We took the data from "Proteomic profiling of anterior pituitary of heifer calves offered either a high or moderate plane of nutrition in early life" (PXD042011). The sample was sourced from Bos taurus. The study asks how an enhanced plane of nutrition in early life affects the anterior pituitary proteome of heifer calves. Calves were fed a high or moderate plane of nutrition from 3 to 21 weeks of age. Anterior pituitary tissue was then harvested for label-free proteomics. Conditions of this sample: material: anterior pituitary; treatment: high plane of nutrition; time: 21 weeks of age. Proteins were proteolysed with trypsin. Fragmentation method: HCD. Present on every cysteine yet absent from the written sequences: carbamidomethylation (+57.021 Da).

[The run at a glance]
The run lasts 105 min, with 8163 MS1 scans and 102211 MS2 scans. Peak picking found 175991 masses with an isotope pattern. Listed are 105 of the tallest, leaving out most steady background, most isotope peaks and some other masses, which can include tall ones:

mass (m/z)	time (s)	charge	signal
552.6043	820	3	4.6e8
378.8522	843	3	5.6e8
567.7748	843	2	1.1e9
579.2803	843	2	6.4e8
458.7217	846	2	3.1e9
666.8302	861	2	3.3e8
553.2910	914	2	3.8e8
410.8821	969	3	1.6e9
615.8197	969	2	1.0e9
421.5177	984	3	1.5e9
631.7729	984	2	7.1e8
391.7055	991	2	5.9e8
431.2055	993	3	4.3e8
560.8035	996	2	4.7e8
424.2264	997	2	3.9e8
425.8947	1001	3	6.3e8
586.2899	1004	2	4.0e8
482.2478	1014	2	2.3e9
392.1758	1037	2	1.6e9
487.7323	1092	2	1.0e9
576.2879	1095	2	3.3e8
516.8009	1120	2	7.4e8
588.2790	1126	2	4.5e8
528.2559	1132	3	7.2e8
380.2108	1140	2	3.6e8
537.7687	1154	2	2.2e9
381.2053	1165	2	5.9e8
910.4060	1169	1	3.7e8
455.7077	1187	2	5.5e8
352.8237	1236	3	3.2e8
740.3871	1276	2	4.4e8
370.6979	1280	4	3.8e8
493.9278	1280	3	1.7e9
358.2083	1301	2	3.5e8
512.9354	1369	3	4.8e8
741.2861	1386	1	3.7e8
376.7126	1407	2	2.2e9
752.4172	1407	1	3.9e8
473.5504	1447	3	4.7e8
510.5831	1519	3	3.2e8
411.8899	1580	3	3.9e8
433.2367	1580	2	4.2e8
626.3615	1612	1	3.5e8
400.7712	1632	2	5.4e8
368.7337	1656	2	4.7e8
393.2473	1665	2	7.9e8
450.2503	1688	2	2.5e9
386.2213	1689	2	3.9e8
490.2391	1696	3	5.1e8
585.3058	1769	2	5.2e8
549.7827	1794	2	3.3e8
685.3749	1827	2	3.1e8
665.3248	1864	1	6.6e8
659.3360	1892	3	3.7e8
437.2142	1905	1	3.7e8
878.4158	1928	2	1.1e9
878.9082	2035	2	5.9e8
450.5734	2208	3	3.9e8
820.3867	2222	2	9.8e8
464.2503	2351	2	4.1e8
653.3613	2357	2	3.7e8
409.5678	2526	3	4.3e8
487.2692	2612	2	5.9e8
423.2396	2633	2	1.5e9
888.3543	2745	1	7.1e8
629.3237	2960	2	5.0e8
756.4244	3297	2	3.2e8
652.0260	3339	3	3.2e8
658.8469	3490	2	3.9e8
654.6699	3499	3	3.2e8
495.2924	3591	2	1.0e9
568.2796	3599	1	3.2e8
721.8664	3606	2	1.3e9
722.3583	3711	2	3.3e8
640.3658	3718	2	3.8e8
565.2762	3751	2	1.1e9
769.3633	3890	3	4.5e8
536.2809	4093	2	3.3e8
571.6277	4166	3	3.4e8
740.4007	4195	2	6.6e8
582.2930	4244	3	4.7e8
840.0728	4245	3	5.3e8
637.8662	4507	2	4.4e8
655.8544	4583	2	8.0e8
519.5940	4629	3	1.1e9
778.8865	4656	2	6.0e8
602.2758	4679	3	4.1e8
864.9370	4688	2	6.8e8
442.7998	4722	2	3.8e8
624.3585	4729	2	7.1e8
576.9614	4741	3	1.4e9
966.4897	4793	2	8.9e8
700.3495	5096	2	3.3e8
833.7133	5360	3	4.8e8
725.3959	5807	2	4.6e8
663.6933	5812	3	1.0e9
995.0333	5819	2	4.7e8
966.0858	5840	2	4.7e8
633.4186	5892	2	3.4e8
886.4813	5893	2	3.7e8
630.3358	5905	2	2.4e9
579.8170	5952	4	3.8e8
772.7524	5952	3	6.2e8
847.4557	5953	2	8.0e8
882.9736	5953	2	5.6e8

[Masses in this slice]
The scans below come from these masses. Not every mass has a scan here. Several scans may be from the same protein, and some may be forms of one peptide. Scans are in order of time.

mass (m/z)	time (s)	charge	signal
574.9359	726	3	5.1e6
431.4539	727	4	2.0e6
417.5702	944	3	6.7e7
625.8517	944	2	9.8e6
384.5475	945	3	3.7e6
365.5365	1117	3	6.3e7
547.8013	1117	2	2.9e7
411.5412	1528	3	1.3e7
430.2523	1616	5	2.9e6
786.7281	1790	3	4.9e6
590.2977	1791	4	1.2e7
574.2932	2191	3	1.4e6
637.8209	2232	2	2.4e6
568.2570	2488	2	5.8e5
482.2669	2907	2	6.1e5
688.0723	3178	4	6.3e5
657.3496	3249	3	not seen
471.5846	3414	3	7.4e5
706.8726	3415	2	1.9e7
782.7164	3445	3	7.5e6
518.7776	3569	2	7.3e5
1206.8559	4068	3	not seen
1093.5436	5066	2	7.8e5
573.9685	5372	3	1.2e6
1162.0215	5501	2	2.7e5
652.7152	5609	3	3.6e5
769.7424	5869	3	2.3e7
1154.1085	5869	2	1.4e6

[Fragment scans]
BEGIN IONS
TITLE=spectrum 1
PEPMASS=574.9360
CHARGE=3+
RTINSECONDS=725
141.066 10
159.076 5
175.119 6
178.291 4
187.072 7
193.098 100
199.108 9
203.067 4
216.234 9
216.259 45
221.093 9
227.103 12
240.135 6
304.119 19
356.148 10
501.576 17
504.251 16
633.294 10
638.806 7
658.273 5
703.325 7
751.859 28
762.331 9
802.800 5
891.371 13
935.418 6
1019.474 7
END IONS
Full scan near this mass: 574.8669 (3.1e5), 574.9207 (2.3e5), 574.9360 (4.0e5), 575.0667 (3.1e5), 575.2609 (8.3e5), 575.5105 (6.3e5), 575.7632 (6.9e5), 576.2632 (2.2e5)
Matched peaks:
175.119,y1
504.251,y5
633.294,y6
762.331,y7
891.371,y8
1019.474,y9
638.806,y11++
703.325,y12++
751.859,y13++
501.576,y13+++
221.093,b2
193.098,a2
141.066,internal-SA-H2O
159.076,internal-SA
187.072,internal-EG
199.108,internal-PE-CO
227.103,internal-PE
356.148,internal-PEE
Best match: GYPEEKKEEEGSANR (0.99)

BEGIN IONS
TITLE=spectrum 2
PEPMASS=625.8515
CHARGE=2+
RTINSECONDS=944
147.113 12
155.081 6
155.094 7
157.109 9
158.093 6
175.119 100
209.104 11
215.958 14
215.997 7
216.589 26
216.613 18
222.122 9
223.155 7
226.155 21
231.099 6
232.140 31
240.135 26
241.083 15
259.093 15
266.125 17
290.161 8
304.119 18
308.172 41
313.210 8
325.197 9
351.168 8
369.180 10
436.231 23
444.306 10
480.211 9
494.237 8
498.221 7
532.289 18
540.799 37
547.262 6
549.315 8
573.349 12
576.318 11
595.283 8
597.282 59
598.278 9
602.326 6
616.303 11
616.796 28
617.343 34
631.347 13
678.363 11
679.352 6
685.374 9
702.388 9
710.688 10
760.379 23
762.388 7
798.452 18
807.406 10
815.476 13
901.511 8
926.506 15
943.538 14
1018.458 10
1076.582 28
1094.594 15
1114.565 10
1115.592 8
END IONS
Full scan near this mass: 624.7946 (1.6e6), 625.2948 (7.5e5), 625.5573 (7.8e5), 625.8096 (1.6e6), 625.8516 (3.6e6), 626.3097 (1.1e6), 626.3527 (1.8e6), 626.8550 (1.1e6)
Matched peaks:
175.119,y1
444.306,y3
573.349,y4
702.388,y5
815.476,y6
943.538,y7
540.799,y8++
576.318,y9++
308.172,b3
436.231,b4
549.315,b5
678.363,b6
807.406,b7
1076.582,b9
157.109,y1-H2O
158.093,y1-NH3
313.210,y2-H2O
685.374,y5-NH3
798.452,y6-NH3
926.506,y7-NH3
290.161,b3-H2O
532.289,b5-NH3
617.343,precursor-NH3++
209.104,internal-AH
231.099,internal-EE-CO
241.083,internal-EE-H2O
259.093,internal-EE
266.125,internal-HQ
Best match: VAHQLEELRR (0.99)

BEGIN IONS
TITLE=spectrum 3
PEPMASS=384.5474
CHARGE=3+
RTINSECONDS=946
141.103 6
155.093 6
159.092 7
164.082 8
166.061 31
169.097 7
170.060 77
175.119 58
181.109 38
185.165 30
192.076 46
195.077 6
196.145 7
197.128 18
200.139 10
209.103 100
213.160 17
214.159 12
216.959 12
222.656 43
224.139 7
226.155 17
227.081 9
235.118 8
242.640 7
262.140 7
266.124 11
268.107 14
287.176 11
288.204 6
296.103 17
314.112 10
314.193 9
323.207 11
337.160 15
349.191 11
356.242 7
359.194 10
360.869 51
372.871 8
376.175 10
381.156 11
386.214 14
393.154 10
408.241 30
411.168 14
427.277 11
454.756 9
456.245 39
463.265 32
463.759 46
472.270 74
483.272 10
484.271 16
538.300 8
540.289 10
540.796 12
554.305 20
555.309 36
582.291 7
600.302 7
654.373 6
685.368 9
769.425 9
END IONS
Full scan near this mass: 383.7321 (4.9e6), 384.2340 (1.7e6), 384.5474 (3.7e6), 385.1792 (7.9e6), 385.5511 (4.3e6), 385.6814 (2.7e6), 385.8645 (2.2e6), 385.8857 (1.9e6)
Against scan 2, this peptide measures about 99.07 Da lighter. The two peak together, so the shorter may have broken off the longer in the ion source. Shared peaks include scan 2's y1 and y8++. Shifted by that mass: that scan's b3 to 209.103 (b2 here), b4 to 337.160 (b3 here).
Matched peaks:
175.119,y1
222.656,y3++
287.176,y4++
408.241,y6++
472.270,y7++
540.796,y8++
360.869,y8+++
209.103,b2
337.160,b3
314.193,y2-NH3
427.277,y3-NH3
685.368,y5-NH3
463.265,y7-H2O++
463.759,y7-NH3++
181.109,a2
Best match: AHQLEELRR (0.99)

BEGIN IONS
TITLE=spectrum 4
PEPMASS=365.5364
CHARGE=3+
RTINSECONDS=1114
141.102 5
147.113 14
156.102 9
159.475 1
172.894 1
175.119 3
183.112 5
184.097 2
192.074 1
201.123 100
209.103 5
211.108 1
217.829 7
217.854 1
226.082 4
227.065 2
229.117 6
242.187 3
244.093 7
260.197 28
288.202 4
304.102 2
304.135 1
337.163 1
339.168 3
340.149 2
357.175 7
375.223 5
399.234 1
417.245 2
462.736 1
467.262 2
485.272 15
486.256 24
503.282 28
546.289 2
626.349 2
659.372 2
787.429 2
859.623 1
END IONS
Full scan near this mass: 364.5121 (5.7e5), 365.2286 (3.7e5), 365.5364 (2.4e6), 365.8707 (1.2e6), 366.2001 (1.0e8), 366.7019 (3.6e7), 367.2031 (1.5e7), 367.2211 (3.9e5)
Relative to scan 2, the neutral mass is about 156.10 Da lighter. Recurring here: that scan's y1. Moved by the same mass: that scan's y3 to 288.202 (y2 here), y4 to 417.245 (y3 here), y5 to 546.289 (y4 here), y6 to 659.372 (y5 here), y7 to 787.429 (y6 here).
Matched peaks:
175.119,y1
288.202,y2
417.245,y3
546.289,y4
659.372,y5
787.429,y6
399.234,y3-H2O
Best match: VAHQLEELR (0.90)

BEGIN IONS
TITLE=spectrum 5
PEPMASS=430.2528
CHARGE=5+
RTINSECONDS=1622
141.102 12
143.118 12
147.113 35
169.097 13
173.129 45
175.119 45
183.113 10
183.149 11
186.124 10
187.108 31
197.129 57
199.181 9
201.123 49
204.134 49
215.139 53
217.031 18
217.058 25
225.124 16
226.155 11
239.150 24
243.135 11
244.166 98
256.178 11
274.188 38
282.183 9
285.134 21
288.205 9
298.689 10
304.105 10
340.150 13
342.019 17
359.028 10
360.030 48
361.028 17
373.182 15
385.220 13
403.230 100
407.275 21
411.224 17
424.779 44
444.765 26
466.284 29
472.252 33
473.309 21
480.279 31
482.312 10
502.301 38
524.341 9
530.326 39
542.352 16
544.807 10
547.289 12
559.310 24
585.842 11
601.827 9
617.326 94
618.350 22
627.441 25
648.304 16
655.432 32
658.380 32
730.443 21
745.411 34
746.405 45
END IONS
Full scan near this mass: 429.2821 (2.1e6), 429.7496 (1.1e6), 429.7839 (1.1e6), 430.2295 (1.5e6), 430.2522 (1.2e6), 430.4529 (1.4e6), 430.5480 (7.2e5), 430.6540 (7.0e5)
Matched peaks:
175.119,y1
482.312,y4
424.779,y7++
473.309,y8++
530.326,y10++
256.178,b2
444.765,b9++
480.279,b10++
544.807,b11++
601.827,b13++
658.380,b20+++
585.842,y11-H2O++
239.150,b2-NH3
746.405,b16-H2O++
Best match: VRPPGRAPGAEGGPPLRPLPR (0.90)

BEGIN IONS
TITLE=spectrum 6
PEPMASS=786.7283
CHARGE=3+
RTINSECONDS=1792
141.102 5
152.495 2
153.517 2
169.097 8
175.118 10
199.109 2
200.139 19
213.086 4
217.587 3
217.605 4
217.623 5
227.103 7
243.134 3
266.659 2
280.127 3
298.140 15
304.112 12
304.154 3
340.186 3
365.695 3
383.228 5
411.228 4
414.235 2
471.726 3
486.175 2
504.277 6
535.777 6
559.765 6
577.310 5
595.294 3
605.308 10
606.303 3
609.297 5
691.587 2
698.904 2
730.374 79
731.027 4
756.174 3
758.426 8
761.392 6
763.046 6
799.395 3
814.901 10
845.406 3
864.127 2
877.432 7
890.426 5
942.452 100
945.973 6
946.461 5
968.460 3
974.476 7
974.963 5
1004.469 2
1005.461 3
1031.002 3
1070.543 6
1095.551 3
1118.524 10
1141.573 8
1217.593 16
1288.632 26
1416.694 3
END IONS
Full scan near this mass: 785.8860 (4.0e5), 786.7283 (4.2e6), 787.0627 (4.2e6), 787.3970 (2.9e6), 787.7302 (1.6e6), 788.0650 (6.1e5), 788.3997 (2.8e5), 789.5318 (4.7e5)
Matched peaks:
175.118,y1
504.277,y4
730.374,y6
365.695,y6++
845.406,y7
942.452,y8
471.726,y8++
1070.543,y9
535.777,y9++
1141.573,y10
799.395,y15++
877.432,y17++
945.973,y18++
974.476,y19++
1031.002,y20++
1095.551,y21++
763.046,y22+++
169.097,b2
298.140,b3
411.228,b4
605.308,b6
761.392,b8
890.426,b9
1004.469,b11
1118.524,b12
559.765,b12++
1217.593,b13
609.297,b13++
1288.632,b14
814.901,b17++
280.127,b3-H2O
141.102,a2
383.228,a4
577.310,a6
199.109,internal-PE-CO
200.139,internal-AK
213.086,internal-PD
227.103,internal-PE
243.134,internal-EL
340.186,internal-PEL
Best match: APELGHGVEGGNVAKPDPEVTER (0.99)

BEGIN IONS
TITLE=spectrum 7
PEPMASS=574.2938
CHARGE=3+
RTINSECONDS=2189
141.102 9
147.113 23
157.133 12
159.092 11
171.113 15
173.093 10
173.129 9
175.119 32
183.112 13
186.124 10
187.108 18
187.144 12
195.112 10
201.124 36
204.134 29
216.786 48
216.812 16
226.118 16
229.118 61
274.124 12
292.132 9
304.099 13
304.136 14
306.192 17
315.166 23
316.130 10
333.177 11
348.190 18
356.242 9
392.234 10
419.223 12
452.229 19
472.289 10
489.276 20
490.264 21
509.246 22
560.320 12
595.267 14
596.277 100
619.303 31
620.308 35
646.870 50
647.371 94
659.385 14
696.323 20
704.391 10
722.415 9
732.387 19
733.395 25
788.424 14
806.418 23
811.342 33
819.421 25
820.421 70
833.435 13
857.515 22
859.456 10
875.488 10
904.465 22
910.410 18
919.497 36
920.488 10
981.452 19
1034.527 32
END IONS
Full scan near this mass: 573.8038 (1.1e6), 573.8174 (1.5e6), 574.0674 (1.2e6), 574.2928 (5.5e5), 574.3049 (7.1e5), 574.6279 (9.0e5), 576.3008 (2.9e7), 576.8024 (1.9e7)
Matched peaks:
147.113,y1
204.134,y2
333.177,y3
595.267,y5
696.323,y6
811.342,y7
910.410,y8
981.452,y9
356.242,b3
186.124,y2-H2O
187.108,y2-NH3
315.166,y3-H2O
722.415,b6-H2O
159.092,imm W
Best match: ARKPWTAVDTFDEGK (0.99)

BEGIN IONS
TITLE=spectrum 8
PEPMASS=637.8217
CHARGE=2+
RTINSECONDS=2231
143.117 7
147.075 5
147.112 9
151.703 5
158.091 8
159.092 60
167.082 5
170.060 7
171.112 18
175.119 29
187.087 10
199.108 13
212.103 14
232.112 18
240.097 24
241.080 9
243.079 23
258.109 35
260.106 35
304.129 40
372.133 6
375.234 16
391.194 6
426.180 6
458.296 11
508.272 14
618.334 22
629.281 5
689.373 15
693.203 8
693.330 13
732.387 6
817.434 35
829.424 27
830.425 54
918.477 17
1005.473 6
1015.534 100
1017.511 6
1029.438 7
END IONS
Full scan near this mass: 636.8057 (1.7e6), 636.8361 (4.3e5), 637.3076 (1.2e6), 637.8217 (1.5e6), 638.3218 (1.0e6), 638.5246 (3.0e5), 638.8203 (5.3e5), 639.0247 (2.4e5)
Matched peaks:
175.119,y1
618.334,y5
689.373,y6
817.434,y8
918.477,y9
1015.534,y10
508.272,y10++
260.106,b2
158.091,y1-NH3
232.112,a2
Best match: VCPTGAAACLVR (0.99)

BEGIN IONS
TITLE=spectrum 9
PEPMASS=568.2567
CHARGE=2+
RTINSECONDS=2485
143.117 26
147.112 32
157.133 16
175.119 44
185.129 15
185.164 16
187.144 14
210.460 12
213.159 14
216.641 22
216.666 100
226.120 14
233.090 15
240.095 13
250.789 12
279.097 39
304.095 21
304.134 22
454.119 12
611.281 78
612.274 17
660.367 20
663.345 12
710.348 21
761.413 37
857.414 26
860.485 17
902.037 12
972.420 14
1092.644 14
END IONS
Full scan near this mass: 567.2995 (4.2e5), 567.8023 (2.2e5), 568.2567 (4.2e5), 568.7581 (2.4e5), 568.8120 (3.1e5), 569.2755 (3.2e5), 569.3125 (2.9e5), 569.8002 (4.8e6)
Matched peaks:
175.119,y1
611.281,y5
710.348,y6
857.414,y7
279.097,b2
Best match: YDFVGSYER (0.99)

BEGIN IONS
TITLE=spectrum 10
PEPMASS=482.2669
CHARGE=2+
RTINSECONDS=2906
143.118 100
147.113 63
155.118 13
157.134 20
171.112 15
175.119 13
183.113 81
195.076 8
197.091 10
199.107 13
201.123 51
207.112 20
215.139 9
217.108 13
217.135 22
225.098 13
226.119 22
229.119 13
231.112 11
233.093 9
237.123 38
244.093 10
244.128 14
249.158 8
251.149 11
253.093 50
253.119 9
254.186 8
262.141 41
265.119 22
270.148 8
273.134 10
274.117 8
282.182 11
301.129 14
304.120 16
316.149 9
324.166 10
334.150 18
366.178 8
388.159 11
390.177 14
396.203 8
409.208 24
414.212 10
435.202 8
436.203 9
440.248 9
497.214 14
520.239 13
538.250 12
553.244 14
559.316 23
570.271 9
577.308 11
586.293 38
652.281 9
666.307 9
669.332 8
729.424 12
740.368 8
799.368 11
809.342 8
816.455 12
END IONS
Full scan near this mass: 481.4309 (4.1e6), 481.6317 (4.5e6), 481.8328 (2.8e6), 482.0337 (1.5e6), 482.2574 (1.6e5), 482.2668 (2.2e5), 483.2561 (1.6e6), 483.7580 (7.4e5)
Matched peaks:
175.119,y1
559.316,y5
729.424,y7
816.455,y8
274.117,b3-H2O
207.112,a2
Best match: FSGLAAELR (0.90)

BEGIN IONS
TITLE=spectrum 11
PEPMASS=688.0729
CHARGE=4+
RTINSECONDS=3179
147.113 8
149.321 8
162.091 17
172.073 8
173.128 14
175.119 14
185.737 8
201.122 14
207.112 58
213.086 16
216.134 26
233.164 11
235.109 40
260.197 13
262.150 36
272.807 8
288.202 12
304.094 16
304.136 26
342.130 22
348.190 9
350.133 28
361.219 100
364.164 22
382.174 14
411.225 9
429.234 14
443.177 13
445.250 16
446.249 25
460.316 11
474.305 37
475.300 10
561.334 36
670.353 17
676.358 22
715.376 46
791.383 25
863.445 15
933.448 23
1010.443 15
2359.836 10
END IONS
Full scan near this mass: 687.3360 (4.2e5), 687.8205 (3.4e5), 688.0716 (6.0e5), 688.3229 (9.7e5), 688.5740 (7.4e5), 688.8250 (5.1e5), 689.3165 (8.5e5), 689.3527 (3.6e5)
Matched peaks:
175.119,y1
262.150,y2
361.219,y3
474.305,y4
561.334,y5
676.358,y6
791.383,y7
235.109,b2
382.174,b3
364.164,b3-H2O
445.250,b8-NH3++
207.112,a2
173.128,internal-LS-CO
201.122,internal-LS
216.134,internal-SK
348.190,internal-SFL
Best match: FSFLSKPVDENHQQDGEDDSLVSR (0.90)

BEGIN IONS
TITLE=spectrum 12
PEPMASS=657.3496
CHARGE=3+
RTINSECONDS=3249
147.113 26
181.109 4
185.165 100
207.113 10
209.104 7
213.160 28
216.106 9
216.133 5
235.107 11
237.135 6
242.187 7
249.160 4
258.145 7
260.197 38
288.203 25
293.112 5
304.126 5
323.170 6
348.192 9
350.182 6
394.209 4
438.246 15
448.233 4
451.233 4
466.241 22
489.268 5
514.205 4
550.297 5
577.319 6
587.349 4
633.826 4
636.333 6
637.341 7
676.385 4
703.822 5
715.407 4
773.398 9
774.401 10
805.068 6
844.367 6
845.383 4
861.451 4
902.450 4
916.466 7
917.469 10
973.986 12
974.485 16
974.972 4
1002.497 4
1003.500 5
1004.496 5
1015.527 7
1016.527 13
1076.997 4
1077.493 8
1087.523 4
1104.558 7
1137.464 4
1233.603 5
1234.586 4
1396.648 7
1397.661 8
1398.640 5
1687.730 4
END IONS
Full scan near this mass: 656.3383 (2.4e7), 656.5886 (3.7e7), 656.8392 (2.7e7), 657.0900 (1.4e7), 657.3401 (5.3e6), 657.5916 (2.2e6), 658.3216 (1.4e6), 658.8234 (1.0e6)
Matched peaks:
288.203,y2
587.349,y5
715.407,y6
633.826,y11++
235.107,b2
348.192,b3
207.113,a2
Best match: SFLLKDPETSHQLADLR (0.90)
Likely interfering peptide: LVSGIAHPGPAAGVYETTQHFNDIK/4 at m/z 656.34, with y1 147.113, b2 213.160, y2 260.197, y4 489.268, y5 636.333, y6 773.398, y8 1002.497

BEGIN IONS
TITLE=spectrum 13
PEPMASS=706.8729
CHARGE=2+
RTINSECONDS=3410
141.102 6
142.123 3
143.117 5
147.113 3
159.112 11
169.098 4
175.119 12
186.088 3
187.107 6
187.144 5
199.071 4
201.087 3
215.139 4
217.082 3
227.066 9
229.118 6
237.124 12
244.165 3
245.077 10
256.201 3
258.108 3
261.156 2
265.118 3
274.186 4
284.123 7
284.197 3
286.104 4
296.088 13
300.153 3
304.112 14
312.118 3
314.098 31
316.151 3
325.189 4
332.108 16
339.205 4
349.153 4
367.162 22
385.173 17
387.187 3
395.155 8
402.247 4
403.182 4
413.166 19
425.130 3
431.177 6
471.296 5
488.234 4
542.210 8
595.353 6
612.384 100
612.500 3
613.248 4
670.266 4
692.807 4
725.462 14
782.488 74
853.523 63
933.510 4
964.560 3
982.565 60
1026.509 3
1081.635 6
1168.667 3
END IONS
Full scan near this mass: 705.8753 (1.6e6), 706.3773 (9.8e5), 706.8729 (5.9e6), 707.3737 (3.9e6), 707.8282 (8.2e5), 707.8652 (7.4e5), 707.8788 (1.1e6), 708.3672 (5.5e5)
Matched peaks:
175.119,y1
274.186,y2
402.247,y3
612.384,y5
725.462,y6
782.488,y7
853.523,y8
982.565,y9
1081.635,y10
1168.667,y11
245.077,b2
332.108,b3
431.177,b4
595.353,y5-NH3
964.560,y9-H2O
227.066,b2-H2O
314.098,b3-H2O
413.166,b4-H2O
542.210,b5-H2O
613.248,b6-H2O
670.266,b7-H2O
217.082,a2
304.112,a3
403.182,a4
159.112,internal-SV-CO
169.098,internal-SV-H2O
187.107,internal-SV
201.087,internal-EA
229.118,internal-VE
258.108,internal-EAG
300.153,internal-VEA
316.151,internal-SVE
339.205,internal-PLQ
387.187,internal-SVEA
Best match: EDSVEAGLPLQVR (0.99)

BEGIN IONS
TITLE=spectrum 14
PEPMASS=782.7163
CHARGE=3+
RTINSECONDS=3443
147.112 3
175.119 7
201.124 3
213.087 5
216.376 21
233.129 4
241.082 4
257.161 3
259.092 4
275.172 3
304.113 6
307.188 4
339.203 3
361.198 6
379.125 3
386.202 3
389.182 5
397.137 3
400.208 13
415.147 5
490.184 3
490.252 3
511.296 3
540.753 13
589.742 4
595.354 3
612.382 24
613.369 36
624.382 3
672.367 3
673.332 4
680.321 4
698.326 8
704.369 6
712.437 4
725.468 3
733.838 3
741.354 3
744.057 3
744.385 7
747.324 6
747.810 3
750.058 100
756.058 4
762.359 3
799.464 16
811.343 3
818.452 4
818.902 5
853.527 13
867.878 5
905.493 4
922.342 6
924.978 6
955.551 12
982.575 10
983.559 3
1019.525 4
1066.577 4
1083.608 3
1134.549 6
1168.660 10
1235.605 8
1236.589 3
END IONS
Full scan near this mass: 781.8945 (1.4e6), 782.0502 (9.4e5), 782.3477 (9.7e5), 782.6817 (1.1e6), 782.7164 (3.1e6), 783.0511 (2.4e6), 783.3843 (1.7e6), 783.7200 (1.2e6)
Compared with scan 13, the neutral mass is about 933.40 Da heavier. Shared peaks include scan 13's y1, y5, y6, y8, y9 and y11.
Matched peaks:
175.119,y1
612.382,y5
725.468,y6
853.527,y8
982.575,y9
1168.660,y11
400.208,b3
589.742,b9++
747.324,b12++
811.343,b14++
867.878,b15++
257.161,y2-NH3
595.354,y5-NH3
924.978,y17-H3PO4++
680.321,b6-H3PO4
540.753,b9-H3PO4++
698.326,b12-H3PO4++
733.838,b13-H3PO4++
762.359,b14-H3PO4++
818.902,b15-H3PO4++
750.058,precursor-H3PO4+++
339.203,internal-PLQ
Best match: GWRPNS[Phospho]REDSVEAGLPLQVR (0.85)

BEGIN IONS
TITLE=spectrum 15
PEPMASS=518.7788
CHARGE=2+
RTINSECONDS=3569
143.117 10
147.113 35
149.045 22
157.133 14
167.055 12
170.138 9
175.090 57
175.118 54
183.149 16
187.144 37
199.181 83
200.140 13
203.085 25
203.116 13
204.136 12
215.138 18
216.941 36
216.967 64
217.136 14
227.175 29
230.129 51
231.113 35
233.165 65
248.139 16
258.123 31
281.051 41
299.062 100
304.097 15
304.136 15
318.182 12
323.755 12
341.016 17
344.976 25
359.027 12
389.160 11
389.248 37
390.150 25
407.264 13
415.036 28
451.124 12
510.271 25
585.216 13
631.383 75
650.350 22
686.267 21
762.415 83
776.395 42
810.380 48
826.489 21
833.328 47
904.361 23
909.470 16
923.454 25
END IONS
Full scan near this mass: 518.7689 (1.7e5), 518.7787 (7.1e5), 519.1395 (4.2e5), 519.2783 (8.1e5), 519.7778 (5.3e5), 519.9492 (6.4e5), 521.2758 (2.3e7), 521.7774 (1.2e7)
Matched peaks:
147.113,y1
407.264,y3
650.350,y6
810.380,y7
227.175,b2
199.181,a2
Best match: LLCGADFLK (0.80)

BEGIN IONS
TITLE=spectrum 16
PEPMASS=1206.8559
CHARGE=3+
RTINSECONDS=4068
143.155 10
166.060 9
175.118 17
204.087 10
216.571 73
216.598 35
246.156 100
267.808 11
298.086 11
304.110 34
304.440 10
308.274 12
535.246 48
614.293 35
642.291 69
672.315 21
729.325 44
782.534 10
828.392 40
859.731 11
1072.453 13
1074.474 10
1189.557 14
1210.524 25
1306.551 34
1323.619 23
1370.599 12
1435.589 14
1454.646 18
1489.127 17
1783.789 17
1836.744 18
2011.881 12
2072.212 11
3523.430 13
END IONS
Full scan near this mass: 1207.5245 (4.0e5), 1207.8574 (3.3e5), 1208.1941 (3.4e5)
Matched peaks:
175.118,y1
246.156,y2
535.246,y5
672.315,y6
729.325,y7
828.392,y8
1072.453,y10
1306.551,y12
1435.589,y13
1836.744,y18
1489.127,y29++
642.291,b5
1210.524,b11
1323.619,b12
1454.646,b13
2011.881,b19
614.293,a5
Best match: FLDEHPGGEEVLMEQAGGDATESFEDVGHSSDAR (0.90)

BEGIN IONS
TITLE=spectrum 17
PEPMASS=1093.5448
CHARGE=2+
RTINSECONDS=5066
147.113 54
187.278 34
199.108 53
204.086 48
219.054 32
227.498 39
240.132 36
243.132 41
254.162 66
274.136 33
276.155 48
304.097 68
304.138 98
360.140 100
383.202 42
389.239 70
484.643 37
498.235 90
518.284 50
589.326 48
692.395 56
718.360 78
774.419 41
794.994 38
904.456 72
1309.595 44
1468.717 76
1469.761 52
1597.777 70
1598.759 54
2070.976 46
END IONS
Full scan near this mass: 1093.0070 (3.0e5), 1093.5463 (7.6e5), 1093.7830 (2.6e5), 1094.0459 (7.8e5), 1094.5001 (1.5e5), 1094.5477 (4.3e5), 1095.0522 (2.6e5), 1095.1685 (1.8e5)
Matched peaks:
147.113,y1
276.155,y2
389.239,y3
518.284,y4
589.326,y5
718.360,y6
254.162,b2
383.202,b3
498.235,b4
1468.717,b13
1597.777,b14
243.132,internal-EL
Best match: RPEDQELESLSAIEAELEK (0.99)

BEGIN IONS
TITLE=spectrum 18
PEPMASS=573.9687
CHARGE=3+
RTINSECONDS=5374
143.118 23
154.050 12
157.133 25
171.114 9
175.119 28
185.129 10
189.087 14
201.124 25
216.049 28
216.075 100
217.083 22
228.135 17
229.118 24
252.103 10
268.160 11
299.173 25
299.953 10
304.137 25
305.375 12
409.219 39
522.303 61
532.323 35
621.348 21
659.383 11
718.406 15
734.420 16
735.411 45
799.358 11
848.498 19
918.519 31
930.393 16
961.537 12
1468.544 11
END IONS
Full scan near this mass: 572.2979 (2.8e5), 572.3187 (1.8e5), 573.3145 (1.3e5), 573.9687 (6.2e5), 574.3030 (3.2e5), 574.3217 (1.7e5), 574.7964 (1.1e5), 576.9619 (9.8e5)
Matched peaks:
175.119,y1
409.219,y3
522.303,y4
735.411,y6
848.498,y7
171.114,b2
228.135,b3
143.118,a2
Best match: GLGTDEDAIINVLAYR (0.90)

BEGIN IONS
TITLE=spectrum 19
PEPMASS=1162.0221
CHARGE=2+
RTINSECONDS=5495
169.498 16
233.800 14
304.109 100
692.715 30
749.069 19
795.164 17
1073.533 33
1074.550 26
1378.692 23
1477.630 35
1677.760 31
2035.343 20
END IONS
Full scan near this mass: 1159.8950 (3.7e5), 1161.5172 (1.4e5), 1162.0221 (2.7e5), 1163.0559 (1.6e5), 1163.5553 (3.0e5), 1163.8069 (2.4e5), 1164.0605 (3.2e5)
Matched peaks:
1073.533,y8
1677.760,y14
Best match: GWSGQESLSDSDPEMWELLR at M+1 (0.60)

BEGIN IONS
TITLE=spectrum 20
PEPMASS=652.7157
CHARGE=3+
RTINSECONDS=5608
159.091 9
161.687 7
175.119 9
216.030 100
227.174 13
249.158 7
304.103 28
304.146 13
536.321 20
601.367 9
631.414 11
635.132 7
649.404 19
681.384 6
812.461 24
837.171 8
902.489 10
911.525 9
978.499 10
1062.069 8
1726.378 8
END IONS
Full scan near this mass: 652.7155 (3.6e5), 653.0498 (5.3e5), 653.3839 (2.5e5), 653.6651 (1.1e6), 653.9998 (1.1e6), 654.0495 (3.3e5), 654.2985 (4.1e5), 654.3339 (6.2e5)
Matched peaks:
175.119,y1
536.321,y4
649.404,y5
812.461,y6
911.525,y7
631.414,b5
Best match: KLYLIQGTQVYIFLTR (0.90)

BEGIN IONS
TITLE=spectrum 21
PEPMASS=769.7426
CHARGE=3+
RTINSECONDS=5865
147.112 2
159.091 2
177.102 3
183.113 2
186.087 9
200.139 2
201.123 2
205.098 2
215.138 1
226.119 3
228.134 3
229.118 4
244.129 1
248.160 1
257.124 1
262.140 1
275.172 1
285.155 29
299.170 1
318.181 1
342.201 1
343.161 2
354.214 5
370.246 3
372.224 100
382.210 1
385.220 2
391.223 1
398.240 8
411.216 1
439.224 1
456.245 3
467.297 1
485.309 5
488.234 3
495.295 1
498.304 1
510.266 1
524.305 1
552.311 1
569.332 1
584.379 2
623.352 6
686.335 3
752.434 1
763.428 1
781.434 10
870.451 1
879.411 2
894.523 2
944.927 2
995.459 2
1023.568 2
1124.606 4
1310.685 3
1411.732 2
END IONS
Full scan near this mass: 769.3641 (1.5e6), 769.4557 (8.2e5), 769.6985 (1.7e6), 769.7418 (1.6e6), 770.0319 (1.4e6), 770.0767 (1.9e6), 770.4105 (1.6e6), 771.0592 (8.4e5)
Matched peaks:
147.112,y1
248.160,y2
385.220,y3
498.304,y4
781.434,y6
391.223,y6++
894.523,y7
1023.568,y8
1124.606,y9
1310.685,y10
1411.732,y11
229.118,b2
342.201,b3
456.245,b4
569.332,b5
763.428,y6-H2O
382.210,y6-H2O++
439.224,b4-NH3
201.123,a2
159.091,imm W
Best match: LDLNLGAQATWTELPWLHTK (0.99)

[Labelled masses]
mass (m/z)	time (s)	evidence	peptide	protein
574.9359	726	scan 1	GYPEEKKEEEGSANR	CHGA
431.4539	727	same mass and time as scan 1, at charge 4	GYPEEKKEEEGSANR	CHGA
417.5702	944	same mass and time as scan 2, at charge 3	VAHQLEELRR	CHGA
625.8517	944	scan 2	VAHQLEELRR	CHGA
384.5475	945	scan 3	AHQLEELRR	CHGA
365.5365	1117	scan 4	VAHQLEELR	CHGA
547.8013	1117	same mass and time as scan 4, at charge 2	VAHQLEELR	CHGA
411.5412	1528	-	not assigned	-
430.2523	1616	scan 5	VRPPGRAPGAEGGPPLRPLPR	IGF2R
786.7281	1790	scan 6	APELGHGVEGGNVAKPDPEVTER	HPX
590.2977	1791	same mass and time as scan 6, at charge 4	APELGHGVEGGNVAKPDPEVTER	HPX
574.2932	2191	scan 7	ARKPWTAVDTFDEGK	IGF2R
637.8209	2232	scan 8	VCPTGAAACLVR	IGF2R
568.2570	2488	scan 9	YDFVGSYER	CHST14
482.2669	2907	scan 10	FSGLAAELR	ABCA2
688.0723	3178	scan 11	FSFLSKPVDENHQQDGEDDSLVSR	NUP98
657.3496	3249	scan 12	SFLLKDPETSHQLADLR	SHMT2
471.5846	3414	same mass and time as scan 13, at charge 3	EDSVEAGLPLQVR	CHGA
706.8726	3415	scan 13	EDSVEAGLPLQVR	CHGA
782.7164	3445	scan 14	GWRPNS[Phospho]REDSVEAGLPLQVR	CHGA
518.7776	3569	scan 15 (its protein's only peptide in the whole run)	LLCGADFLK (uncertain)	Nicotinamide-nucleotide adenylyltransferase (A0A3Q1MVV1), if the peptide is right (rests on one peptide)
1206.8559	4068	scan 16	FLDEHPGGEEVLMEQAGGDATESFEDVGHSSDAR	CYB5B
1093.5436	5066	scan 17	RPEDQELESLSAIEAELEK	CHGA
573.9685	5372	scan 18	GLGTDEDAIINVLAYR	ANXA4
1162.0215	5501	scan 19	GWSGQESLSDSDPEMWELLR at M+1 (uncertain)	SHMT2, if the peptide is right
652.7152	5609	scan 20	KLYLIQGTQVYIFLTR	HPX
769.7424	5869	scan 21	LDLNLGAQATWTELPWLHTK	HPX
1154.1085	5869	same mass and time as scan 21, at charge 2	LDLNLGAQATWTELPWLHTK	HPX

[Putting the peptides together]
- Scans 1, 2, 3, 4, 13, 14 and 17: 7 peptides of Chromogranin-A (CHGA, P05059). These scans cover residues 385-448 of its 449 residues.
- Scans 5, 7 and 8: 3 peptides of Cation-independent mannose-6-phosphate receptor (IGF2R, P08169). These scans cover residues 233-244, 1111-1125 and 2433-2453 of its 2499 residues.
- Scans 6, 20 and 21: 3 peptides of Hemopexin (HPX, Q3SZV7). These scans cover residues 29-51, 310-325 and 376-395 of its 459 residues.